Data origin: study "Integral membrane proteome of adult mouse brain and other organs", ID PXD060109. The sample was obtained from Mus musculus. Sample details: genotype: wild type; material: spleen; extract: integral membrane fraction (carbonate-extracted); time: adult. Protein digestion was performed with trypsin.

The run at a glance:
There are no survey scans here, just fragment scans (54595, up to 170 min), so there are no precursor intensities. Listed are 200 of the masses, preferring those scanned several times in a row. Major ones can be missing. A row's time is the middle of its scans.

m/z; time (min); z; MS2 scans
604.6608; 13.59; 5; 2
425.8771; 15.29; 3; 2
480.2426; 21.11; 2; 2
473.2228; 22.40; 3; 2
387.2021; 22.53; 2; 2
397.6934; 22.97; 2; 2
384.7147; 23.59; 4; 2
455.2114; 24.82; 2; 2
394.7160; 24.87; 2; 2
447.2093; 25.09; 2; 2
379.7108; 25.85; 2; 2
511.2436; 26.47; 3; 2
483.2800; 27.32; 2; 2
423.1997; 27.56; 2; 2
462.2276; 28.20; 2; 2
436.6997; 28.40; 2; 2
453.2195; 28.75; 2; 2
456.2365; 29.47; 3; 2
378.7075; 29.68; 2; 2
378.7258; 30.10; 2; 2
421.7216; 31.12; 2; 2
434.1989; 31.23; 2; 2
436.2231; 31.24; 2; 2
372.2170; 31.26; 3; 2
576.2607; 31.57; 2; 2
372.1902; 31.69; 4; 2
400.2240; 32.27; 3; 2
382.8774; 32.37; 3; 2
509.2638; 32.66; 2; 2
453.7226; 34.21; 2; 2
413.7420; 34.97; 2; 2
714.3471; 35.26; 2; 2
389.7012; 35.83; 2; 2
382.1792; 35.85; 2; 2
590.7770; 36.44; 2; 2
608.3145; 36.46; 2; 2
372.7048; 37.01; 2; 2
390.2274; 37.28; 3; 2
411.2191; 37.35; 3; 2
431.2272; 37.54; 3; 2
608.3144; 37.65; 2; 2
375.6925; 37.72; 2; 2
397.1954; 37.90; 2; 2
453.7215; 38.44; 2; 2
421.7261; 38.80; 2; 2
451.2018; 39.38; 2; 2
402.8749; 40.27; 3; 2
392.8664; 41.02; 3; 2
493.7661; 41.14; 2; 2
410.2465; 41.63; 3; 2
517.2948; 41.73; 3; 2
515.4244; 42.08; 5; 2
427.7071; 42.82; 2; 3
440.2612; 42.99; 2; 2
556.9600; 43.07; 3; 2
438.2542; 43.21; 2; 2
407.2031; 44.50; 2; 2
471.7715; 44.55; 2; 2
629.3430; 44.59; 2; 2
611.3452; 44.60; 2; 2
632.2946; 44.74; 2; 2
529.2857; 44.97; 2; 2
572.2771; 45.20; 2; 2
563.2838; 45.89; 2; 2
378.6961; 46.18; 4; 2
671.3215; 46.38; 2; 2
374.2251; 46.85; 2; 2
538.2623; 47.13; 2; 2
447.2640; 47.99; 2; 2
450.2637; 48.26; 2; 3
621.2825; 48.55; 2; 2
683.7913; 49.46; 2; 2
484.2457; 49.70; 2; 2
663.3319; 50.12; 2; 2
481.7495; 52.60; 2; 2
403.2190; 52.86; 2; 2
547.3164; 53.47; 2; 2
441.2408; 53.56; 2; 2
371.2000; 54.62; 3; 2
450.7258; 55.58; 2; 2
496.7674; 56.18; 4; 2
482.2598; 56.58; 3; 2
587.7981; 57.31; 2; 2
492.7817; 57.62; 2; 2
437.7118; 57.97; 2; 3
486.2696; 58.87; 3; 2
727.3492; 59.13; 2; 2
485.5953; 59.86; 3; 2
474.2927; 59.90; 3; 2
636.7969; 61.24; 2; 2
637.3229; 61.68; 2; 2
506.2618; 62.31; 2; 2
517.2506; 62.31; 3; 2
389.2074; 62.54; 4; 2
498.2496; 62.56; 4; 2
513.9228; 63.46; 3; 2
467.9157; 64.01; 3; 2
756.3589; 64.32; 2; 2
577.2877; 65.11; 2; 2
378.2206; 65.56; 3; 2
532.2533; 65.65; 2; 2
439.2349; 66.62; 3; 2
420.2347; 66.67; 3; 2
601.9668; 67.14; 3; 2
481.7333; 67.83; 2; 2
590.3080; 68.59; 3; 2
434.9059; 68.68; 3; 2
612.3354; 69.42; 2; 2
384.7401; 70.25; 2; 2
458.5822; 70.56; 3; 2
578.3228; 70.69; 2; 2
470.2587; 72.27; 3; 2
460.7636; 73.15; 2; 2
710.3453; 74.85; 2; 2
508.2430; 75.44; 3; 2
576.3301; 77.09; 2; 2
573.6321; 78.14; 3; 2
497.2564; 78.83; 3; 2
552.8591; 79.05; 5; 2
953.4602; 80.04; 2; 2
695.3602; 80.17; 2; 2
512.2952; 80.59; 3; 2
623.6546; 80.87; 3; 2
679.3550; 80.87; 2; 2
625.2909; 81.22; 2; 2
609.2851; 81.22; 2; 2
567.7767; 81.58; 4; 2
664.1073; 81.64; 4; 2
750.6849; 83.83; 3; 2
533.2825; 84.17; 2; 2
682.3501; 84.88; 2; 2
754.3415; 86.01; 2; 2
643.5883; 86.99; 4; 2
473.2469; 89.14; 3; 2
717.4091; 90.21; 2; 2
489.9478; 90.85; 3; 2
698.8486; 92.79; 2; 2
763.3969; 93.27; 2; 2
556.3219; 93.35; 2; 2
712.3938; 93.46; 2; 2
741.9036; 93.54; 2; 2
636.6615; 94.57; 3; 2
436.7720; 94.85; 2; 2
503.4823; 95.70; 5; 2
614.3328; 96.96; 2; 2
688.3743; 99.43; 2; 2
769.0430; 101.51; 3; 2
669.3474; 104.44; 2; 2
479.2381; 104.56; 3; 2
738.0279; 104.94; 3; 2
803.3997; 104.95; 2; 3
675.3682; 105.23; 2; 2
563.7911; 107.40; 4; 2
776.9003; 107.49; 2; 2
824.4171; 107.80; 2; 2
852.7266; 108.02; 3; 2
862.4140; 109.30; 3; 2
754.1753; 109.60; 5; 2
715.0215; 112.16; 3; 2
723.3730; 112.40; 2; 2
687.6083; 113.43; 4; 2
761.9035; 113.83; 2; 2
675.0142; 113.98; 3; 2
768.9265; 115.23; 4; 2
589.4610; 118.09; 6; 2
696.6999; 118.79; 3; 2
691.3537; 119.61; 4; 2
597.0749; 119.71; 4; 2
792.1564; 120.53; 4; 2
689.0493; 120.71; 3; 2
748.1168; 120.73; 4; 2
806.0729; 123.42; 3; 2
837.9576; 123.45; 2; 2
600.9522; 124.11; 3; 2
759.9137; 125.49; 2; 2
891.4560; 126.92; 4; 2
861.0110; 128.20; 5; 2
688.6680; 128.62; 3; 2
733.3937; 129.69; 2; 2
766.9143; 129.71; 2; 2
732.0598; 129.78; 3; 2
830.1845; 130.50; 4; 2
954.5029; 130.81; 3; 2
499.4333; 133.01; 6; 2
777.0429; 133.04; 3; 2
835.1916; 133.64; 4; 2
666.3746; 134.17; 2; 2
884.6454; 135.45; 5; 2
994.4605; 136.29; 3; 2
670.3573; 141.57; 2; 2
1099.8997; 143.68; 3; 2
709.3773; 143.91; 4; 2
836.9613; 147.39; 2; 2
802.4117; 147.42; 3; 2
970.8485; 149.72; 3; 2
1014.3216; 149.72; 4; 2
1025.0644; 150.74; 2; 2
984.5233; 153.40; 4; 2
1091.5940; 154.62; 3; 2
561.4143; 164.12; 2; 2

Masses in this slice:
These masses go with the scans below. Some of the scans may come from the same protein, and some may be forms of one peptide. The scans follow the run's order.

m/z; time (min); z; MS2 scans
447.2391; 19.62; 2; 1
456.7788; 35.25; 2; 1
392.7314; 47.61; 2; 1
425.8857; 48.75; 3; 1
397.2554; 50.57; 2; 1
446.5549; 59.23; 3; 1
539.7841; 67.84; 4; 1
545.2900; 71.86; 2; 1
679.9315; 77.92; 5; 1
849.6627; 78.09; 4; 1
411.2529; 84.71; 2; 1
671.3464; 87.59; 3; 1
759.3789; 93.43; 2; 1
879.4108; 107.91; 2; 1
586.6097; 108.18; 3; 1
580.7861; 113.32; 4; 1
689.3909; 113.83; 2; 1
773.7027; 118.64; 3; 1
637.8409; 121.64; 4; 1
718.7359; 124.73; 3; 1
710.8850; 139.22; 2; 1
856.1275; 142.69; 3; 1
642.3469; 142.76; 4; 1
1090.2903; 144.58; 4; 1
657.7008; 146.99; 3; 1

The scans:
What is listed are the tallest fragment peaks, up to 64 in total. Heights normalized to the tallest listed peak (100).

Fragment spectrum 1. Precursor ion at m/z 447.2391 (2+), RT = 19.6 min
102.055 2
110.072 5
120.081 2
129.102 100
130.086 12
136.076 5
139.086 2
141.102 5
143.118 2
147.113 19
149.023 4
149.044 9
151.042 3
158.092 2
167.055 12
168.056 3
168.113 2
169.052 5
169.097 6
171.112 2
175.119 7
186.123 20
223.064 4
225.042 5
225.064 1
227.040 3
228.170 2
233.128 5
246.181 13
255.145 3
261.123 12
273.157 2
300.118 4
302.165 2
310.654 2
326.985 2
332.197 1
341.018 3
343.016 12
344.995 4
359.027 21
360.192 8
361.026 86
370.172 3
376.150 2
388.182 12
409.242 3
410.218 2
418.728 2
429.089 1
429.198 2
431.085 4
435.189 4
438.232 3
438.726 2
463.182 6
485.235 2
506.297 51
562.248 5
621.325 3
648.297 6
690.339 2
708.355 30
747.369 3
Ranking:
#1 GKSDPYVK, probability 0.99
Peak identities:
  129.102 y1-H2O
  130.086 y1-NH3
  136.076 imm(Y)
  147.113 y1
  168.113 b2-H2O
  169.097 b2-NH3
  186.123 b2
  228.170 y2-H2O
  246.181 y2
  255.145 b3-H2O
  273.157 b3
  300.118 SDP internal
  360.192 PYV internal
  370.172 b4-H2O
  376.150 DPY internal
  388.182 b4
  409.242 y3
  410.218 y7-NH3 2+
  418.728 y7 2+
  438.232 precursor-H2O 2+
  438.726 precursor-NH3 2+
  463.182 SDPY internal
  485.235 b5
  506.297 y4
  621.325 y5
  648.297 b6
  690.339 y6-H2O
  708.355 y6
  747.369 b7

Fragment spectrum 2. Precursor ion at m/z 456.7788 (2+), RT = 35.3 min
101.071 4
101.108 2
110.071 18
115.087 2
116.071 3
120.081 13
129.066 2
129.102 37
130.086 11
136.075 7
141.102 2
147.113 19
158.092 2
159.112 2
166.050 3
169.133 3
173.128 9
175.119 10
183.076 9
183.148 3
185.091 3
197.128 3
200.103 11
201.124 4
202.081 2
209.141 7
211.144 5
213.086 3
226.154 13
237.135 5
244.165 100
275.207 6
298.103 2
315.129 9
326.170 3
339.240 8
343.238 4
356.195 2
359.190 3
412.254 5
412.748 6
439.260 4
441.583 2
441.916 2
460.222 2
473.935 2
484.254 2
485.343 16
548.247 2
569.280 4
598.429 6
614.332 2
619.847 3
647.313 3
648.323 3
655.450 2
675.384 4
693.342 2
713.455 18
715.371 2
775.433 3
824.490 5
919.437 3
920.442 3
Ranking:
#1 AQDLPLKK, probability 0.99
Peak identities:
  101.071 imm(Q)
  101.108 imm(K)
  129.102 y1-H2O
  130.086 y1-NH3
  147.113 y1
  183.076 b2-NH3
  200.103 b2
  275.207 y2
  298.103 b3-NH3
  315.129 b3
  326.170 DLP internal
  339.240 PLK internal
  412.254 y7-H2O 2+
  412.748 y7-NH3 2+
  485.343 y4
  598.429 y5
  713.455 y6
  824.490 y7-NH3

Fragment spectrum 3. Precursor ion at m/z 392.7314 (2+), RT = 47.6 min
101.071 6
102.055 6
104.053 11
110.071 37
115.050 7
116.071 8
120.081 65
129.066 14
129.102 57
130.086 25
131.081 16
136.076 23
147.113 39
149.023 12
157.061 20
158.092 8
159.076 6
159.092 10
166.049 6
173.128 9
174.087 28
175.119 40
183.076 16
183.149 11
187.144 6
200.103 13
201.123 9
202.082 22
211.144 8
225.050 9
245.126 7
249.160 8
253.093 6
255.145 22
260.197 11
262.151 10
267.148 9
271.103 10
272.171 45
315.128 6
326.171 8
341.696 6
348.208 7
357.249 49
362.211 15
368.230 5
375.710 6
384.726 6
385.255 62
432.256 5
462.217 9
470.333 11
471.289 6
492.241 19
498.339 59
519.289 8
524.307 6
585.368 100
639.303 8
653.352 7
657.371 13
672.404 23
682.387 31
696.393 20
Compared with scan 2, this peptide measures about 128.09 Da lighter. The peaks in common include scan 2's b2, b3 and y1. Shifted by that mass: that scan's y4 to 357.249 (y3 here), y5 to 470.333 (y4 here).
Ranking:
#1 AQDLPLK, probability 0.98
Peak identities:
  101.071 imm(Q)
  129.102 y1-H2O
  130.086 y1-NH3
  147.113 y1
  183.076 b2-NH3
  200.103 b2
  260.197 y2
  315.128 b3
  326.171 DLP internal
  348.208 y6-H2O 2+
  357.249 y3
  470.333 y4
  696.393 y6-NH3

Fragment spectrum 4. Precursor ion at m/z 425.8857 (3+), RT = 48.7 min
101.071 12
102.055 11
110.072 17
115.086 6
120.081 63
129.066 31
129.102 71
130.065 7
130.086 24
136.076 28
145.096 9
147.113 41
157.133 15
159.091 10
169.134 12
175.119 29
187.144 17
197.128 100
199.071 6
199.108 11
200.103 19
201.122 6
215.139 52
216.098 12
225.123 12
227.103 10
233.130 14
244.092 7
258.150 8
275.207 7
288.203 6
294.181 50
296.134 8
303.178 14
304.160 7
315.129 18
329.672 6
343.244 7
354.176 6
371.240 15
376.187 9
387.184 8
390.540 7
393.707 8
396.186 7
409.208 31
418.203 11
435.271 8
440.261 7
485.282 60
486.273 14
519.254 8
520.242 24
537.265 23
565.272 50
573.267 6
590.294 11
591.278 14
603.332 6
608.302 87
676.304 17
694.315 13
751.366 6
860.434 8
Ranking:
#1 RTLNPEFNER, probability 0.99
Peak identities:
  102.055 imm(E)
  120.081 imm(F)
  175.119 y1
  304.160 y2
  343.244 a3
  371.240 b3
  387.184 y6-H2O 2+
  396.186 y6 2+
  418.203 y3
  485.282 b4
  565.272 y4
  676.304 y5-H2O
  694.315 y5

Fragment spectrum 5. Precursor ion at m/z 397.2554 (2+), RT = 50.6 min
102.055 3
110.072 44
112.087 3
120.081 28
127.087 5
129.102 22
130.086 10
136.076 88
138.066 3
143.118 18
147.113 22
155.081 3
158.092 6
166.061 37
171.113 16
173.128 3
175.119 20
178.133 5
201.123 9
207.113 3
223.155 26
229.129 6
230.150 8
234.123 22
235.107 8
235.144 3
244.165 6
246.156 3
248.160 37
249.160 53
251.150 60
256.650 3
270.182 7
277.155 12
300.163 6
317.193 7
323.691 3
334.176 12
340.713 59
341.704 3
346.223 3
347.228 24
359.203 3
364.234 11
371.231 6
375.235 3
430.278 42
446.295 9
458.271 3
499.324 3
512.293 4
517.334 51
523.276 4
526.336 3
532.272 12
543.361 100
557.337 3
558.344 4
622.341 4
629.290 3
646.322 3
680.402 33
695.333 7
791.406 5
Ranking:
#1 IHLLAAR, probability 0.99
Peak identities:
  110.072 imm(H)
  112.087 imm(R-NH3)
  158.092 y1-NH3
  175.119 y1
  223.155 a2
  229.129 y2-NH3
  246.156 y2
  251.150 b2
  300.163 y3-NH3
  317.193 y3
  340.713 y6 2+
  346.223 b3-H2O
  364.234 b3
  430.278 y4
  526.336 y5-NH3
  543.361 y5
Likely interfering peptide: LYAVVTK, 2+, precursor 397.24. Ions: y1 147.113, y2 248.160, b2 277.155, y3 347.228, y4 446.295, y5 517.334, y6 680.402

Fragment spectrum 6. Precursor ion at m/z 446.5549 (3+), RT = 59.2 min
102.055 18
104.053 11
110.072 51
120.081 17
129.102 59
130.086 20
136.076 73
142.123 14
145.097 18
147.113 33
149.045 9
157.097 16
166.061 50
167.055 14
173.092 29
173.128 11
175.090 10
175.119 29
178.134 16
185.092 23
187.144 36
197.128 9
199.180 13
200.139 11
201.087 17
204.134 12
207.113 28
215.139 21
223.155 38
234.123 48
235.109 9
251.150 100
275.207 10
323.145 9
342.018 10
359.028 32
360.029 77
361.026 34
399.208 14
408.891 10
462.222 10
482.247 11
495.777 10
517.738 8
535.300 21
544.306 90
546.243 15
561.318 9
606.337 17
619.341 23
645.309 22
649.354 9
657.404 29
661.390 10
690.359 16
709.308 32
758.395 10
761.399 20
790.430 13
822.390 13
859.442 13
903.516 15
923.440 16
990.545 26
Ranking:
#1 ITAETLYM(+15.99)SHR, probability 0.99
Peak identities:
  102.055 imm(E)
  104.053 imm(M)
  110.072 imm(H)
  136.076 imm(Y)
  175.119 y1
  187.144 a2
  197.128 b2-H2O
  215.139 b2
  399.208 y3
  462.222 y7 2+
  482.247 y4-CH4SO
  517.738 y8-H2O 2+
  546.243 y4
  645.309 y5-CH4SO
  709.308 y5
  758.395 y6-CH4SO
  822.390 y6
  859.442 y7-CH4SO
  923.440 y7

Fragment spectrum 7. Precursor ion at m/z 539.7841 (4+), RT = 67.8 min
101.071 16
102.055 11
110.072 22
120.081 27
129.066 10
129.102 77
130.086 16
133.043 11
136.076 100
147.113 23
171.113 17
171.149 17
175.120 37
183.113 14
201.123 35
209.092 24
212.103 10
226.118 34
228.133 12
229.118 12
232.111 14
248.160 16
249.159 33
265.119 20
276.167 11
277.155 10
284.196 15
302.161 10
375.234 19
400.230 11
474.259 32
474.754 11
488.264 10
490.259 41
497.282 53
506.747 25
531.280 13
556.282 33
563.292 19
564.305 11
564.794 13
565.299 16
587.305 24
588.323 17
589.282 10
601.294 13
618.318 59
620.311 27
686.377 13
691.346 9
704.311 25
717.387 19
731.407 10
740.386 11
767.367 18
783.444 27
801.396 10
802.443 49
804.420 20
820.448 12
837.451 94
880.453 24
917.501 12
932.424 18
Ranking:
#1 KGNKEPNPM(+15.99)VQLSVQDVTR, probability 0.99
Peak identities:
  101.071 imm(Q)
  102.055 imm(E)
  175.120 y1
  276.167 y2
  375.234 y3
  490.259 y4
  506.747 b9 2+
  556.282 b10 2+
  564.305 y10-NH3 2+
  601.294 y5-NH3
  618.318 y5
  620.311 b11 2+
  717.387 y6
  804.420 y7
  917.501 y8

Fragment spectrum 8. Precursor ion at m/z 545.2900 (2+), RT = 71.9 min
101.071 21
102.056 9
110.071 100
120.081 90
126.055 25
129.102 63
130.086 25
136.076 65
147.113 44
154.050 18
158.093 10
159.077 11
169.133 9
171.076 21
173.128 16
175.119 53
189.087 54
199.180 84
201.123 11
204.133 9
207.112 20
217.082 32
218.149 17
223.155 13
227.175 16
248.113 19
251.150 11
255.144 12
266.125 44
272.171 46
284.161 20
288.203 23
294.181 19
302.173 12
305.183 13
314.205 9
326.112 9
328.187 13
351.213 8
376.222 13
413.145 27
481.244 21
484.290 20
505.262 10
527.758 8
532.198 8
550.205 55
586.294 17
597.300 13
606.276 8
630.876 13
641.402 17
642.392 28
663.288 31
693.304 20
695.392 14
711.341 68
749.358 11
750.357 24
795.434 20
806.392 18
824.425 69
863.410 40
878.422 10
Ranking:
#1 LISIIHSC(+47.98)R, probability 0.90
Peak identities:
  110.071 imm(H)
  158.093 y1-NH3
  175.119 y1
  199.180 a2
  227.175 b2
  314.205 b3
  326.112 y2
  413.145 y3
  532.198 y4-H2O
  550.205 y4
  663.288 y5
  863.410 y7

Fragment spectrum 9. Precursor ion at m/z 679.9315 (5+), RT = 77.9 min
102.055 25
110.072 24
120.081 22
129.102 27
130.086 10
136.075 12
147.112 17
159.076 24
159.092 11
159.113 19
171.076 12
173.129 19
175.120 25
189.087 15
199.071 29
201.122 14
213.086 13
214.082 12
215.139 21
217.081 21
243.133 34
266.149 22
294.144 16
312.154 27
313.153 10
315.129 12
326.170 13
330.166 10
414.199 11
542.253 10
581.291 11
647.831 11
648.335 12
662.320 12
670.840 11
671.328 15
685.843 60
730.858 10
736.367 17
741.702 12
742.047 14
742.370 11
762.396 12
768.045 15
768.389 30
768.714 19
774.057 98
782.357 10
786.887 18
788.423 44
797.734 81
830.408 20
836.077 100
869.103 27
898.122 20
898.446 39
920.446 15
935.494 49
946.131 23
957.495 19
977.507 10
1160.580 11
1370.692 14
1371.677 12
Ranking:
#1 ESLETGSSVDAPPRPYHTTPNSHFGTENVLR, probability 0.99
Peak identities:
  102.055 a1
  110.072 imm(H)
  120.081 imm(F)
  136.075 imm(Y)
  159.076 TG internal
  173.129 SL-CO internal
  175.120 y1
  189.087 a2
  199.071 b2-H2O
  201.122 SL internal
  215.139 LE-CO internal
  217.081 b2
  243.133 LE internal
  266.149 APP internal
  312.154 b3-H2O
  313.153 TPN internal
  330.166 b3
  414.199 TTPN internal
  542.253 b5-H2O
  685.843 y12 2+
  736.367 y13 2+
  741.702 y19 3+
  774.057 y20 3+
  786.887 y14 2+
  788.423 y7
  797.734 y21 3+
  836.077 y22 3+
  869.103 y23 3+
  898.122 y24 3+
  935.494 y8
  946.131 y26 3+
  1160.580 y20 2+
  1370.692 y12

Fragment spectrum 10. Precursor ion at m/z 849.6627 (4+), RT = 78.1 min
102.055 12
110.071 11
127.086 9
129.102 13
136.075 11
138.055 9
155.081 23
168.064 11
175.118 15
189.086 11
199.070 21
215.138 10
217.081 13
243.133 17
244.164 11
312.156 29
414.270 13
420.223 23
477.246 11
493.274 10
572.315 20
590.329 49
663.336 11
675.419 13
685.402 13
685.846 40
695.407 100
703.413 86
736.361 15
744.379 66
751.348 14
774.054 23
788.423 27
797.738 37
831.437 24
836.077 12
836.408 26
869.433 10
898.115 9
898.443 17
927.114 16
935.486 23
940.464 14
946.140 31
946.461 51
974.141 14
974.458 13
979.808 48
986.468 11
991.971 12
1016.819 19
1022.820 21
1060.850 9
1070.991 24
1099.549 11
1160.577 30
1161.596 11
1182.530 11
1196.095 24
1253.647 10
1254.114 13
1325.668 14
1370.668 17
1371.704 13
Same neutral mass as scan 9, at another charge and at about the same time. Shared peaks include scan 9's y12 2+, y13 2+, y20 2+, y20 3+, y21 3+, y22 3+, y24 3+ and y26 3+.
Ranking:
#1 ESLETGSSVDAPPRPYHTTPNSHFGTENVLR, probability 0.90
Peak identities:
  102.055 a1
  110.071 imm(H)
  136.075 imm(Y)
  175.118 y1
  189.086 a2
  199.070 b2-H2O
  217.081 b2
  312.156 b3-H2O
  685.846 y12 2+
  736.361 y13 2+
  774.054 y20 3+
  788.423 y7
  797.738 y21 3+
  836.077 y22 3+
  836.408 y22 3+ iso1
  898.115 y24 3+
  898.443 y24 3+ iso1
  927.114 y25 3+
  935.486 y8
  946.140 y26 3+
  979.808 y27 3+
  1022.820 y28 3+
  1160.577 y20 2+
  1196.095 y21 2+
  1370.668 y12

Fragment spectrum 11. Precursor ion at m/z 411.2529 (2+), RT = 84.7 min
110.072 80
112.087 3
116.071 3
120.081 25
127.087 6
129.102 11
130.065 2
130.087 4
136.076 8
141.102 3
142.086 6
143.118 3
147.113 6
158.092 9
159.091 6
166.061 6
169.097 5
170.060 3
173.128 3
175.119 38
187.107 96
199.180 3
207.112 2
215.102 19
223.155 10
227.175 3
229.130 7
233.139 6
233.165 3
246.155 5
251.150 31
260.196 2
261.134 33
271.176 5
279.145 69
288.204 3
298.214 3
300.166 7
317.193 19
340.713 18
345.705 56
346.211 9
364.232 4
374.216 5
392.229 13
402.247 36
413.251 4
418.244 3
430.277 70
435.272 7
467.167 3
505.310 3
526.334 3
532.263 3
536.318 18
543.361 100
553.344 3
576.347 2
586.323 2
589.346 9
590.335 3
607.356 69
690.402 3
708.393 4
Compared with scan 5, this peptide measures about 28.00 Da heavier. Shared peaks include scan 5's y1, y2, y3, y4, y5 and y6 2+. Moved by the same mass: scan 5's b2 to 279.145, b3 to 392.229.
Ranking:
#1 (+27.99)-IHLLAAR, probability 0.85
#2 something else, probability 0.15
Peak identities:
  110.072 imm(H)
  112.087 imm(R-NH3)
  142.086 b1
  158.092 y1-NH3
  175.119 y1
  199.180 LL-CO internal
  227.175 LL internal
  229.130 y2-NH3
  246.155 y2
  251.150 a2
  261.134 b2-H2O
  279.145 b2
  298.214 LLA internal
  300.166 y3-NH3
  317.193 y3
  340.713 y6 2+
  364.232 a3
  374.216 b3-H2O
  392.229 b3
  402.247 precursor-H2O 2+
  413.251 y4-NH3
  430.277 y4
  435.272 HLLA internal
  505.310 b4
  526.334 y5-NH3
  543.361 y5
  576.347 b5

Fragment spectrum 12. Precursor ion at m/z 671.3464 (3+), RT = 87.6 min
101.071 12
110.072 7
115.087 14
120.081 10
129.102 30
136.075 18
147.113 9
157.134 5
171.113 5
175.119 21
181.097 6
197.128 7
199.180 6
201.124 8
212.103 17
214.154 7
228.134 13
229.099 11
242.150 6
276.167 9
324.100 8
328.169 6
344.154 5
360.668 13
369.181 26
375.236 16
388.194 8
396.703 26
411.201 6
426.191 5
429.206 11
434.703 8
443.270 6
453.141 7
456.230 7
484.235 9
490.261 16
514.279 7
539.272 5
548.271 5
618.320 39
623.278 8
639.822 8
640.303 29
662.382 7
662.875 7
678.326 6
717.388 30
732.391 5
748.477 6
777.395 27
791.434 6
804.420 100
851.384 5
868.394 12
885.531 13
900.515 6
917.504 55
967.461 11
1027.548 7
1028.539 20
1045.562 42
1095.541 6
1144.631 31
Compared with scan 7, this peptide measures about 144.09 Da lighter. The peaks in common include that scan's y1, y2, y3, y4, y5, y6, y7 and y8. Moved by the same mass, divided by the ion's charge: scan 7's b9 2+ to 434.703 (b8 2+ here), b10 2+ to 484.235 (b9 2+ here), b11 2+ to 548.271 (b10 2+ here).
Ranking:
#1 GNKEPNPMVQLSVQDVTR, probability 0.99
Peak identities:
  101.071 imm(Q)
  175.119 y1
  201.124 LS internal
  212.103 PN internal
  214.154 QL-CO internal
  228.134 VQ internal
  229.099 PM internal
  242.150 QL internal
  276.167 y2
  328.169 PMV internal
  360.668 b7-NH3 2+
  369.181 b7 2+
  375.236 y3
  411.201 b4-H2O
  426.191 b8-NH3 2+
  429.206 b4
  434.703 b8 2+
  456.230 PMVQ internal
  484.235 b9 2+
  490.261 y4
  514.279 y9-H2O 2+
  548.271 b10 2+
  618.320 y5
  623.278 b6-NH3
  640.303 b6
  717.388 y6
  804.420 y7
  851.384 b8-NH3
  868.394 b8
  917.504 y8
  967.461 b9
  1027.548 y9-H2O
  1028.539 y9-NH3
  1045.562 y9
  1095.541 b10
  1144.631 y10

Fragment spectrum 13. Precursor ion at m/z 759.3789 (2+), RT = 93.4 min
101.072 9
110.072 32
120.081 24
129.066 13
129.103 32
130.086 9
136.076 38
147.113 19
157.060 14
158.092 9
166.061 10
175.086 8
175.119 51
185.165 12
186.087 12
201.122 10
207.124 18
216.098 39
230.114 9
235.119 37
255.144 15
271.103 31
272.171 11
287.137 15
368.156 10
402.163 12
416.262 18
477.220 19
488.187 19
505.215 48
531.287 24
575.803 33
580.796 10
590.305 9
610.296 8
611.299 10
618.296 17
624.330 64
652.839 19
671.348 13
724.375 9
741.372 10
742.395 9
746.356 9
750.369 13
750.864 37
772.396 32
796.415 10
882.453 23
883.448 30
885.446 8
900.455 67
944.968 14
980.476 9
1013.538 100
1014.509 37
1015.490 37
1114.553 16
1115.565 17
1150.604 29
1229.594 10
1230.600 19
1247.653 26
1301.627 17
Ranking:
#1 (+27.99)-GANPHLQTFTFTR, probability 0.85
#2 something else, probability 0.15
Peak identities:
  101.072 imm(Q)
  110.072 imm(H)
  120.081 imm(F)
  129.066 a2
  157.060 b2
  158.092 y1-NH3
  175.119 y1
  186.087 AN internal
  207.124 PH-CO internal
  230.114 QT internal
  235.119 PH internal
  271.103 b3
  368.156 b4
  477.220 a5
  488.187 b5-NH3
  505.215 b5
  575.803 y9 2+
  590.305 a6
  618.296 b6
  624.330 y10 2+
  671.348 y5
  724.375 PHLQTF internal
  746.356 b7
  750.369 precursor-H2O 2+
  750.864 precursor-NH3 2+
  772.396 y6
  882.453 y7-H2O
  900.455 y7
  1013.538 y8
  1150.604 y9
  1247.653 y10

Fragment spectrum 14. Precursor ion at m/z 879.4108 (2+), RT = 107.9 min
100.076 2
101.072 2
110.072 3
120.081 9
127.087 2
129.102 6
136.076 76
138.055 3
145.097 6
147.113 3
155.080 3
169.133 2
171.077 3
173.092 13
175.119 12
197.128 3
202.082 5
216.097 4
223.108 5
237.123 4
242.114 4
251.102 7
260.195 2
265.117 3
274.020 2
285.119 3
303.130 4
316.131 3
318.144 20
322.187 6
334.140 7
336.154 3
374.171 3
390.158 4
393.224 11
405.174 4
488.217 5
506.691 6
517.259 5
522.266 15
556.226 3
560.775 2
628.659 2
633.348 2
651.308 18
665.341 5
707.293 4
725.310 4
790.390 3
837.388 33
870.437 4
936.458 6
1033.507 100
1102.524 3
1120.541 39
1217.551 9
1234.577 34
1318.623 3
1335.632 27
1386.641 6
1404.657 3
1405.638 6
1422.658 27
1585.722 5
Ranking:
#1 ATYSTNSPVWEEAFR, probability 0.99
Peak identities:
  120.081 imm(F)
  136.076 imm(Y)
  145.097 a2
  155.080 b2-H2O
  169.133 PV-CO internal
  173.092 b2
  175.119 y1
  197.128 PV internal
  202.082 NS internal
  216.097 TN internal
  223.108 YS-CO internal
  237.123 TY-CO internal
  251.102 YS internal
  265.117 TY internal
  285.119 STN-H2O internal
  303.130 STN internal
  316.131 WE internal
  318.144 b3-H2O
  322.187 y2
  336.154 b3
  393.224 y3
  405.174 b4-H2O
  517.259 y8 2+
  522.266 y4
  560.775 y9 2+
  651.308 y5
  707.293 b7-H2O
  725.310 b7
  837.388 y6
  936.458 y7
  1033.507 y8
  1102.524 y9-H2O
  1120.541 y9
  1217.551 y10-NH3
  1234.577 y10
  1335.632 y11
  1404.657 y12-H2O
  1405.638 y12-NH3
  1422.658 y12
  1585.722 y13

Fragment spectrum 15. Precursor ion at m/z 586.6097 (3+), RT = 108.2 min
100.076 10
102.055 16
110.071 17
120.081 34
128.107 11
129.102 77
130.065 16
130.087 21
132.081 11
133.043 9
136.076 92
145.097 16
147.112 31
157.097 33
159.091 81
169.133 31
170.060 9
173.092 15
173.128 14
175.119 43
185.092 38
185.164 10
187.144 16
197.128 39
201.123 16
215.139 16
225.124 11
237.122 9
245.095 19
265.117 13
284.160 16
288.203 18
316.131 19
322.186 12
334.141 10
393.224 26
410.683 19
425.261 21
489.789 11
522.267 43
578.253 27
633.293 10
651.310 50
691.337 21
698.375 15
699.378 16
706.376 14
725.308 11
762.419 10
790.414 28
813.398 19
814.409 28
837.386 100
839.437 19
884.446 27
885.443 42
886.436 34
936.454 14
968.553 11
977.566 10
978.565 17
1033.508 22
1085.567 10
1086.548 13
The same neutral mass as scan 14, at another charge and at about the same time. Shared peaks include scan 14's y1, y2, y3, y4, y5, y6, y7 and y8.
Ranking:
#1 ATYSTNSPVWEEAFR, probability 0.99
Peak identities:
  102.055 imm(E)
  120.081 imm(F)
  136.076 imm(Y)
  145.097 a2
  159.091 imm(W)
  173.092 b2
  175.119 y1
  284.160 SPV internal
  322.186 y2
  393.224 y3
  410.683 y6-NH3 2+
  522.267 y4
  633.293 y5-H2O
  651.310 y5
  725.308 b7
  837.386 y6
  936.454 y7
  1033.508 y8

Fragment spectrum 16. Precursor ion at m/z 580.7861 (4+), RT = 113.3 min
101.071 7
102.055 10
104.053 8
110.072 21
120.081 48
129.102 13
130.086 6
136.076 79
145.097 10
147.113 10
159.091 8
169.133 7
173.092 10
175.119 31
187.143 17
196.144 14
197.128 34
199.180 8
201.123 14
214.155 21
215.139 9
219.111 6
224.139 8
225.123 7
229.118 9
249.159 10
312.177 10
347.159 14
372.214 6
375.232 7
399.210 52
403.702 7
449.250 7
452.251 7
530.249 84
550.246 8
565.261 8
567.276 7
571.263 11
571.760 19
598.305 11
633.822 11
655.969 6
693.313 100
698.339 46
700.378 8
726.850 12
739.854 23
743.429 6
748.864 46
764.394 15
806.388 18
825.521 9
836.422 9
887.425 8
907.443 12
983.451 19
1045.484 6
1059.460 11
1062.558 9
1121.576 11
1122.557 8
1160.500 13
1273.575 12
Ranking:
#1 QLLDDEERITAETLYMSHR, probability 0.90
Peak identities:
  101.071 a1
  102.055 imm(E)
  104.053 imm(M)
  110.072 imm(H)
  136.076 imm(Y)
  145.097 TA-CO internal
  173.092 TA internal
  175.119 y1
  187.143 IT-CO internal
  197.128 IT-H2O internal
  201.123 LD-CO internal
  214.155 a2
  215.139 IT internal
  224.139 b2-H2O
  225.123 b2-NH3
  229.118 LD internal
  312.177 y2
  347.159 y5 2+
  399.210 y3
  403.702 y6 2+
  452.251 b4-H2O
  530.249 y4
  567.276 b5-H2O
  598.305 b10-H2O 2+
  633.822 b11-H2O 2+
  655.969 y16 3+
  693.313 y5
  698.339 b12-H2O 2+
  748.864 b13-H2O 2+
  806.388 y6
  887.425 b15-NH3 2+
  907.443 y7
  983.451 y16 2+

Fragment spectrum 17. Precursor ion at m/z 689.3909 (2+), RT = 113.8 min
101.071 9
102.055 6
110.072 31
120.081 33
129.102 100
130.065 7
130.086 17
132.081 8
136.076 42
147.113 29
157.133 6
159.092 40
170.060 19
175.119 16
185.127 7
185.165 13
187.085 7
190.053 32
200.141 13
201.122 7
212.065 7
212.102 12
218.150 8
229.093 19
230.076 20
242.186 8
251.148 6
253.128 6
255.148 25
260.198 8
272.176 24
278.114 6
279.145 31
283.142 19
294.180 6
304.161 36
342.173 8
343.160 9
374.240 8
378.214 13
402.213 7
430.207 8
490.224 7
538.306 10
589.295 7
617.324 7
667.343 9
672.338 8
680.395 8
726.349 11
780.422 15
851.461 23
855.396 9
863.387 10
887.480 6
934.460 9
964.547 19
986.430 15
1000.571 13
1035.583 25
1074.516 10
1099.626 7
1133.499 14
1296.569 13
Ranking:
#1 (+27.99)-IHVLEAQDLIAK, probability 0.90
Peak identities:
  101.071 imm(Q)
  102.055 imm(E)
  110.072 imm(H)
  129.102 y1-H2O
  130.086 y1-NH3
  147.113 y1
  200.141 y2-H2O
  201.122 y2-NH3
  218.150 y2
  251.148 a2
  279.145 b2
  378.214 b3
  680.395 precursor-H2O 2+
  887.480 y8
  934.460 b8
  1000.571 y9
  1099.626 y10

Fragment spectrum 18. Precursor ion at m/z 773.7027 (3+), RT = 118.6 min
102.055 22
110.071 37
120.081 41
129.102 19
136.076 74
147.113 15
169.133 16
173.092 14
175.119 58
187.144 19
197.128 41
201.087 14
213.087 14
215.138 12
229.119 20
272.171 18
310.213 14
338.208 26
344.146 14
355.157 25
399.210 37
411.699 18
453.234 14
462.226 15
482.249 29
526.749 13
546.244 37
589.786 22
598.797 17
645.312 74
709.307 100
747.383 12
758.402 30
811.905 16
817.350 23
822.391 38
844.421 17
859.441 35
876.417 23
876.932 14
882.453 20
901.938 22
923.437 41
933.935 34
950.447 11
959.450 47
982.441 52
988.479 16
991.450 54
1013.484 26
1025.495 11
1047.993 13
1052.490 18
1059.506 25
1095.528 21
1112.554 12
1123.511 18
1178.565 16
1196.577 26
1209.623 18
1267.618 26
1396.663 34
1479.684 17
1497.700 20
Compared with scan 6, this peptide measures about 981.44 Da heavier. Recurring here: scan 6's y1, y3, y4, y5, y6, y7 and y7 2+. Moved by the same mass: scan 6's b2 to 1196.577 (b10 here).
Ranking:
#1 (-17.03)-QLLDDEERITAETLYM(+15.99)SHR, probability 0.99
Peak identities:
  102.055 imm(E)
  110.071 imm(H)
  136.076 imm(Y)
  173.092 TA internal
  175.119 y1
  187.144 IT-CO internal
  197.128 a2
  201.087 AE internal
  215.138 IT internal
  229.119 LD internal
  310.213 a3
  338.208 b3
  344.146 LDD internal
  355.157 y5 2+
  399.210 y3
  411.699 y6 2+
  453.234 b4
  462.226 y7 2+
  482.249 y4-CH4SO
  526.749 y8 2+
  546.244 y4
  589.786 b10-H2O 2+
  598.797 b10 2+
  645.312 y5-CH4SO
  709.307 y5
  747.383 y12 2+
  811.905 y13 2+
  822.391 y6
  844.421 y14-CH4SO 2+
  859.441 y7-CH4SO
  876.417 y14 2+
  901.938 y15-CH4SO 2+
  923.437 y7
  933.935 y15 2+
  959.450 y16-CH4SO 2+
  982.441 b8
  988.479 y8-CH4SO
  991.450 y16 2+
  1047.993 y17 2+
  1052.490 y8
  1095.528 b9
  1123.511 y9
  1178.565 b10-H2O
  1196.577 b10
  1267.618 b11
  1396.663 b12
  1479.684 b13-H2O
  1497.700 b13

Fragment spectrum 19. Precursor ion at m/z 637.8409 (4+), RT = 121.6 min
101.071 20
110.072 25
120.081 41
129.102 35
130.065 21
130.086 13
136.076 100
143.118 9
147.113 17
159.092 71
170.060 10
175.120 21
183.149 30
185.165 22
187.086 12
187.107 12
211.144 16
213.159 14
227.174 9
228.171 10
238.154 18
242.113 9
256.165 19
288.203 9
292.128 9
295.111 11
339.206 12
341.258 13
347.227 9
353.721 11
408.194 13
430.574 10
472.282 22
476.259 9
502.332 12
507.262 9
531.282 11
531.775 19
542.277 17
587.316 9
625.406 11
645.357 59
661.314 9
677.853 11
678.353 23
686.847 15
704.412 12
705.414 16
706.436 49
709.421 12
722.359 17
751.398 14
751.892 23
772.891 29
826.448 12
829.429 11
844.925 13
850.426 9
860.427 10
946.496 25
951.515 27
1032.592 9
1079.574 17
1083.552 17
Ranking:
#1 VLQAGVLDNWYPLQGGQGQVHLR, probability 0.90
Peak identities:
  101.071 imm(Q)
  110.072 imm(H)
  136.076 imm(Y)
  159.092 imm(W)
  175.120 y1
  185.165 a2
  213.159 b2
  288.203 y2
  339.206 PLQ internal
  430.574 y12 3+
  476.259 y9 2+
  531.775 y10-NH3 2+
  645.357 y12 2+
  709.421 y6
  951.515 y9
  1079.574 y10
Likely interfering peptide: SKDSATAQAWFSAIHSNAGDLLTR, 4+, precursor 637.57. Ions: y4 502.332, b7 661.314, y9 946.496, y10 1083.552

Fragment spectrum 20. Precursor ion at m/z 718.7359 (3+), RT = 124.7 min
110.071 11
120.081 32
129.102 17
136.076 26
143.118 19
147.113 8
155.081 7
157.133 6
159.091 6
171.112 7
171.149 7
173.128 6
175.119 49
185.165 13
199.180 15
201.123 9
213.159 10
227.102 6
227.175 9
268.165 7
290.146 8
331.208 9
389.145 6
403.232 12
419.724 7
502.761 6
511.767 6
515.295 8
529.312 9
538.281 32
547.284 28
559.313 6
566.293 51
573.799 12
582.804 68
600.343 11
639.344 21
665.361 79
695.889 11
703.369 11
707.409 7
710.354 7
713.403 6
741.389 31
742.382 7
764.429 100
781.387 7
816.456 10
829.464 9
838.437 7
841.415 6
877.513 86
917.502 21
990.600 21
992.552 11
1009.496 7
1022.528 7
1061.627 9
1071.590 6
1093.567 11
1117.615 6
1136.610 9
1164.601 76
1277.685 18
Ranking:
#1 GITSRPEPPSAAILVVYLDR, probability 0.99
Peak identities:
  136.076 imm(Y)
  143.118 a2
  171.112 b2
  175.119 y1
  185.165 LV-CO internal
  199.180 IL-CO internal
  213.159 LV internal
  227.102 PE internal
  227.175 IL internal
  290.146 y2
  403.232 y3
  419.724 b8 2+
  502.761 b10-H2O 2+
  511.767 b10 2+
  515.295 b5
  538.281 b11-H2O 2+
  547.284 b11 2+
  566.293 y4
  573.799 b12-H2O 2+
  582.804 b12 2+
  639.344 b13 2+
  665.361 y5
  695.889 b14 2+
  707.409 y13 2+
  741.389 b7
  764.429 y6
  838.437 b8
  877.513 y7
  990.600 y8
  992.552 y18 2+
  1022.528 b10
  1061.627 y9
  1093.567 b11
  1136.610 a12
  1164.601 b12
  1277.685 b13

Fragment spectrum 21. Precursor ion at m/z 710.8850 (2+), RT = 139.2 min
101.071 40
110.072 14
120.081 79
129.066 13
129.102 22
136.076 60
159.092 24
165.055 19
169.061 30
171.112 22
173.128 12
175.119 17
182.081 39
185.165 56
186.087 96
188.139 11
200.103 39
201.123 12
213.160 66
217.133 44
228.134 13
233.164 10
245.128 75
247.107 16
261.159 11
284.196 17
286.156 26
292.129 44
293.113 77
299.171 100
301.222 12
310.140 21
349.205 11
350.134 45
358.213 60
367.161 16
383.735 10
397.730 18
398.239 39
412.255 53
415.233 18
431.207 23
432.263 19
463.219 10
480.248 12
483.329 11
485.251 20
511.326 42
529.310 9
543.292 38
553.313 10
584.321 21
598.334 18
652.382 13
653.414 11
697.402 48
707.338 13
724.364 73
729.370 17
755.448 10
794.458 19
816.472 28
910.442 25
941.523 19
Ranking:
#1 IVAQVWPFLGQY, probability 0.99
Peak identities:
  101.071 imm(Q)
  120.081 imm(F)
  136.076 imm(Y)
  159.092 imm(W)
  171.112 VA internal
  182.081 y1
  185.165 a2
  186.087 GQ internal
  200.103 AQ internal
  213.160 b2
  217.133 PF-CO internal
  228.134 QV internal
  233.164 FL-CO internal
  245.128 PF internal
  261.159 FL internal
  284.196 b3
  286.156 VW internal
  292.129 y2-H2O
  293.113 y2-NH3
  299.171 VAQ internal
  310.140 y2
  350.134 y3-NH3
  358.213 PFL internal
  367.161 y3
  398.239 VAQV internal
  412.255 b4
  415.233 PFLG internal
  431.207 WPF internal
  463.219 y4-NH3
  480.248 y4
  483.329 a5
  485.251 AQVW internal
  511.326 b5
  543.292 PFLGQ internal
  697.402 b6
  707.338 y6-NH3
  724.364 y6
  794.458 b7
  910.442 y7
  941.523 b8

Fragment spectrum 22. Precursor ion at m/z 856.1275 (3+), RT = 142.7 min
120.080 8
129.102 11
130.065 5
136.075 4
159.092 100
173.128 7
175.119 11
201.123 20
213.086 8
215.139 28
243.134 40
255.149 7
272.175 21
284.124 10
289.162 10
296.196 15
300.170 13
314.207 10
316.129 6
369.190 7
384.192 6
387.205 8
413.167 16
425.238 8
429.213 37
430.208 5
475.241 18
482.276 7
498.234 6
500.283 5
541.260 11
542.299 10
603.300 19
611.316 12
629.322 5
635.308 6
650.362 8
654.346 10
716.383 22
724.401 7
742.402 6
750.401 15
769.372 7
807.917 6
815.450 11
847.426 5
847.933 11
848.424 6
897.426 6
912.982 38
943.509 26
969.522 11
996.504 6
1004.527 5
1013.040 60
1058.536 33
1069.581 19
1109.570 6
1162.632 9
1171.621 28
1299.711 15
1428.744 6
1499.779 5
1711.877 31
Ranking:
#1 LEWLSLLPDAEKLDQVLQWNR, probability 0.99
Peak identities:
  159.092 imm(W)
  173.128 LS-CO internal
  175.119 y1
  201.123 LS internal
  213.086 PD internal
  215.139 a2
  243.134 b2
  272.175 WL-CO internal
  284.124 PDA internal
  289.162 y2
  296.196 LSL-H2O internal
  300.170 WL internal
  314.207 LSL internal
  316.129 EW internal
  369.190 WLS-H2O internal
  387.205 WLS internal
  413.167 PDAE internal
  429.213 b3
  475.241 y3
  500.283 WLSL internal
  541.260 PDAEK internal
  542.299 b4
  603.300 y4
  611.316 b5-H2O
  629.322 b5
  650.362 y10 2+
  654.346 PDAEKL internal
  716.383 y5
  724.401 b6-H2O
  750.401 y12 2+
  807.917 y13 2+
  815.450 y6
  847.426 y14-H2O 2+
  847.933 y14-NH3 2+
  912.982 y15 2+
  943.509 y7
  969.522 y16 2+
  1004.527 y17-NH3 2+
  1013.040 y17 2+
  1058.536 y8
  1069.581 y18 2+
  1162.632 y19 2+
  1171.621 y9
  1299.711 y10
  1428.744 y11
  1499.779 y12
  1711.877 y14

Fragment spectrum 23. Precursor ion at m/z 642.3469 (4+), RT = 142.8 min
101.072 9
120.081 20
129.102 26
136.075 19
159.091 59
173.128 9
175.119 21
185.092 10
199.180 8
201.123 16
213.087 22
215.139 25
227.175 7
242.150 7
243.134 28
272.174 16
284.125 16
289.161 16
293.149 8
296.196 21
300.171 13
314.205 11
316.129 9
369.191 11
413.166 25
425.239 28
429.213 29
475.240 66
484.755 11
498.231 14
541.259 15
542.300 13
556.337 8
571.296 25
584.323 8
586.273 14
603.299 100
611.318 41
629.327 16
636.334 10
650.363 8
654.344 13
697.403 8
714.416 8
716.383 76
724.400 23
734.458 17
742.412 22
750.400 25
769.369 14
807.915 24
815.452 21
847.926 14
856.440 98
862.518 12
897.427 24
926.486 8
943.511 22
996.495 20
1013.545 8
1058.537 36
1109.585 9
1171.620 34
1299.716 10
Same neutral mass as scan 22, at another charge and at about the same time. Shared peaks include that scan's y6, y7, y8, y9, y10, y10 2+, y12 2+ and y13 2+.
Ranking:
#1 LEWLSLLPDAEKLDQVLQWNR, probability 0.99
Peak identities:
  101.072 imm(Q)
  159.091 imm(W)
  173.128 LS-CO internal
  175.119 y1
  185.092 PD-CO internal
  199.180 LL-CO internal
  201.123 LS internal
  213.087 PD internal
  215.139 a2
  227.175 LL internal
  242.150 LQ internal
  243.134 b2
  272.174 WL-CO internal
  284.125 PDA internal
  289.161 y2
  296.196 LSL-H2O internal
  300.171 WL internal
  314.205 LSL internal
  316.129 EW internal
  413.166 PDAE internal
  429.213 b3
  475.240 y3
  541.259 PDAEK internal
  542.300 b4
  571.296 y14 3+
  586.273 y4-NH3
  603.299 y4
  611.318 b5-H2O
  629.327 b5
  650.363 y10 2+
  654.344 PDAEKL internal
  714.416 a6
  716.383 y5
  724.400 b6-H2O
  742.412 b6
  750.400 y12 2+
  807.915 y13 2+
  815.452 y6
  847.926 y14-NH3 2+
  856.440 y14 2+
  926.486 y7-NH3
  943.511 y7
  1058.537 y8
  1171.620 y9
  1299.716 y10

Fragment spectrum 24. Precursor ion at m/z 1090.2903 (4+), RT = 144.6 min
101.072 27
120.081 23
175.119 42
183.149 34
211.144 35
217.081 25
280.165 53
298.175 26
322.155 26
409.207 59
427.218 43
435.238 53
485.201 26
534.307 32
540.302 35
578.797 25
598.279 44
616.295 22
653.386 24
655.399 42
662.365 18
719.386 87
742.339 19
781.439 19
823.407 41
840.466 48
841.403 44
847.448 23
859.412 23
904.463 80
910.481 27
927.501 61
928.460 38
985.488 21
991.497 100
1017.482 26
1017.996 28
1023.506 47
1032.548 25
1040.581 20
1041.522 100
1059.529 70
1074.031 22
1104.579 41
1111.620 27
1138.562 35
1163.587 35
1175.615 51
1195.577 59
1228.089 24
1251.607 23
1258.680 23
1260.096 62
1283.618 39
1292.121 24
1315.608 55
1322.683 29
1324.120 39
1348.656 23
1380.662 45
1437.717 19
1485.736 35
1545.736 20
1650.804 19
Ranking:
#1 GEGTGTLGSVSLPLSELLQEDQLC(+57.02)LDHWFALSGQGQVLM(+15.99)R, probability 0.99
Peak identities:
  101.072 imm(Q)
  120.081 imm(F)
  175.119 y1
  183.149 LP-CO internal
  211.144 LP internal
  217.081 SE internal
  280.165 SLP-H2O internal
  298.175 SLP internal
  322.155 y2
  427.218 PLSE internal
  435.238 y3
  485.201 b6-H2O
  534.307 y4
  540.302 PLSEL internal
  598.279 b7-H2O
  616.295 b7
  653.386 PLSELL internal
  662.365 y5
  719.386 y6
  742.339 b9-H2O
  823.407 y14 2+
  840.466 y8-CH4SO
  841.403 b10-H2O
  847.448 y7
  859.412 b10
  904.463 y8
  927.501 y9-CH4SO
  928.460 y16-H2O 2+
  985.488 y17-CH4SO 2+
  991.497 y9
  1017.482 y17 2+
  1040.581 y10-CH4SO
  1041.522 b12-H2O
  1059.529 b12
  1074.031 y18 2+
  1104.579 y10
  1111.620 y11-CH4SO
  1138.562 b13-H2O
  1175.615 y11
  1195.577 y20 2+
  1228.089 y21-CH4SO 2+
  1258.680 y12-CH4SO
  1260.096 y21 2+
  1292.121 y22-CH4SO 2+
  1315.608 y22-NH3 2+
  1322.683 y12
  1324.120 y22 2+
  1348.656 y23-CH4SO 2+
  1380.662 y23 2+
  1485.736 b16

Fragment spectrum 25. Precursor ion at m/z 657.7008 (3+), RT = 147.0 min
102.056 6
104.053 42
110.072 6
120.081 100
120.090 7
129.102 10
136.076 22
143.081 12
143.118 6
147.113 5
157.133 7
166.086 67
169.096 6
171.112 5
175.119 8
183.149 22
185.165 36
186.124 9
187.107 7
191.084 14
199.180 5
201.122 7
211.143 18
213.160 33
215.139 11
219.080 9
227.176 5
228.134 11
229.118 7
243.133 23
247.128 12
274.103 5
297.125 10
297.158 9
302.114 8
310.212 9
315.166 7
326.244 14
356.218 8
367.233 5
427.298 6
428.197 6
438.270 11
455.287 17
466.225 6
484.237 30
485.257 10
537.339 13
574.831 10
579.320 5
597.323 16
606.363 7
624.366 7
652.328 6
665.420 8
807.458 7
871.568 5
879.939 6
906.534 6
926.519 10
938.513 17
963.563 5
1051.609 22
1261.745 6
Ranking:
#1 VILEPLTGDLPIVGAVSMF, probability 0.99
Peak identities:
  102.056 imm(E)
  104.053 imm(M)
  120.081 imm(F)
  143.118 AV-CO internal
  166.086 y1
  169.096 VS-H2O internal
  171.112 AV internal
  183.149 PL-CO internal
  185.165 a2
  187.107 VS internal
  191.084 SM-CO internal
  199.180 IL-CO internal
  201.122 DL-CO internal
  211.143 PL internal
  213.160 b2
  215.139 LT internal
  219.080 SM internal
  227.176 IL internal
  228.134 VGA internal
  229.118 DL internal
  243.133 LE internal
  274.103 TGD internal
  297.125 y2
  310.212 PIV internal
  315.166 GAVS internal
  326.244 b3
  356.218 ILE internal
  367.233 PIVG internal
  438.270 PIVGA internal
  455.287 b4
  484.237 PLTGD internal
  537.339 PIVGAV internal
  597.323 PLTGDL internal
  665.420 b6
  938.513 b9
  1051.609 b10
  1261.745 b12

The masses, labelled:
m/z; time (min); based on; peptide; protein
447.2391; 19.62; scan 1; GKSDPYVK; Esyt1
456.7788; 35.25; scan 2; AQDLPLKK; Esyt1
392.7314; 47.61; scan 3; AQDLPLK; Esyt1
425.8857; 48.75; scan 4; RTLNPEFNER; Esyt1
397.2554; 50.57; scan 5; IHLLAAR; Esyt1
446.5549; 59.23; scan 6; ITAETLYM(+15.99)SHR; Esyt1
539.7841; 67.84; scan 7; KGNKEPNPM(+15.99)VQLSVQDVTR; Esyt1
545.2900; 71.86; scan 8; LISIIHSC(+47.98)R; Esyt1
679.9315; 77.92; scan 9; ESLETGSSVDAPPRPYHTTPNSHFGTENVLR; Esyt1
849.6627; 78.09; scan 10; ESLETGSSVDAPPRPYHTTPNSHFGTENVLR; Esyt1
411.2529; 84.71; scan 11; (+27.99)-IHLLAAR; Esyt1
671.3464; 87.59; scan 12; GNKEPNPMVQLSVQDVTR; Esyt1
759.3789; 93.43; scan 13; (+27.99)-GANPHLQTFTFTR; Esyt1
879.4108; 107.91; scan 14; ATYSTNSPVWEEAFR; Esyt1
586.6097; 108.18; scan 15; ATYSTNSPVWEEAFR; Esyt1
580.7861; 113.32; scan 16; QLLDDEERITAETLYMSHR; Esyt1
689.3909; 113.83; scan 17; (+27.99)-IHVLEAQDLIAK; Esyt1
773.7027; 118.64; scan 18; (-17.03)-QLLDDEERITAETLYM(+15.99)SHR; Esyt1
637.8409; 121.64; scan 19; VLQAGVLDNWYPLQGGQGQVHLR; Esyt1
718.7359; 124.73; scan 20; GITSRPEPPSAAILVVYLDR; Esyt1
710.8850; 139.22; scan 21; IVAQVWPFLGQY; Esyt1
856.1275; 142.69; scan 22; LEWLSLLPDAEKLDQVLQWNR; Esyt1
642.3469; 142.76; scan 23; LEWLSLLPDAEKLDQVLQWNR; Esyt1
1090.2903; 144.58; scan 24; GEGTGTLGSVSLPLSELLQEDQLC(+57.02)LDHWFALSGQGQVLM(+15.99)R; Esyt1
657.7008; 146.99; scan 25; VILEPLTGDLPIVGAVSMF; Esyt1

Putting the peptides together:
- Scans 1, 2, 3, 4, 5, 6, 7, 8, 9, 10, 11, 12, 13, 14, 15, 16, 17, 18, 19, 20, 21, 22, 23, 24 and 25: 20 peptides of Extended synaptotagmin-1 (Esyt1, Q3U7R1). These scans cover residues 97-115, 135-146, 161-173, 235-253, 323-329, 413-502, 506-520, 607-649, 659-666, 854-893, 976-984 and 1019-1028 of its 1092 residues.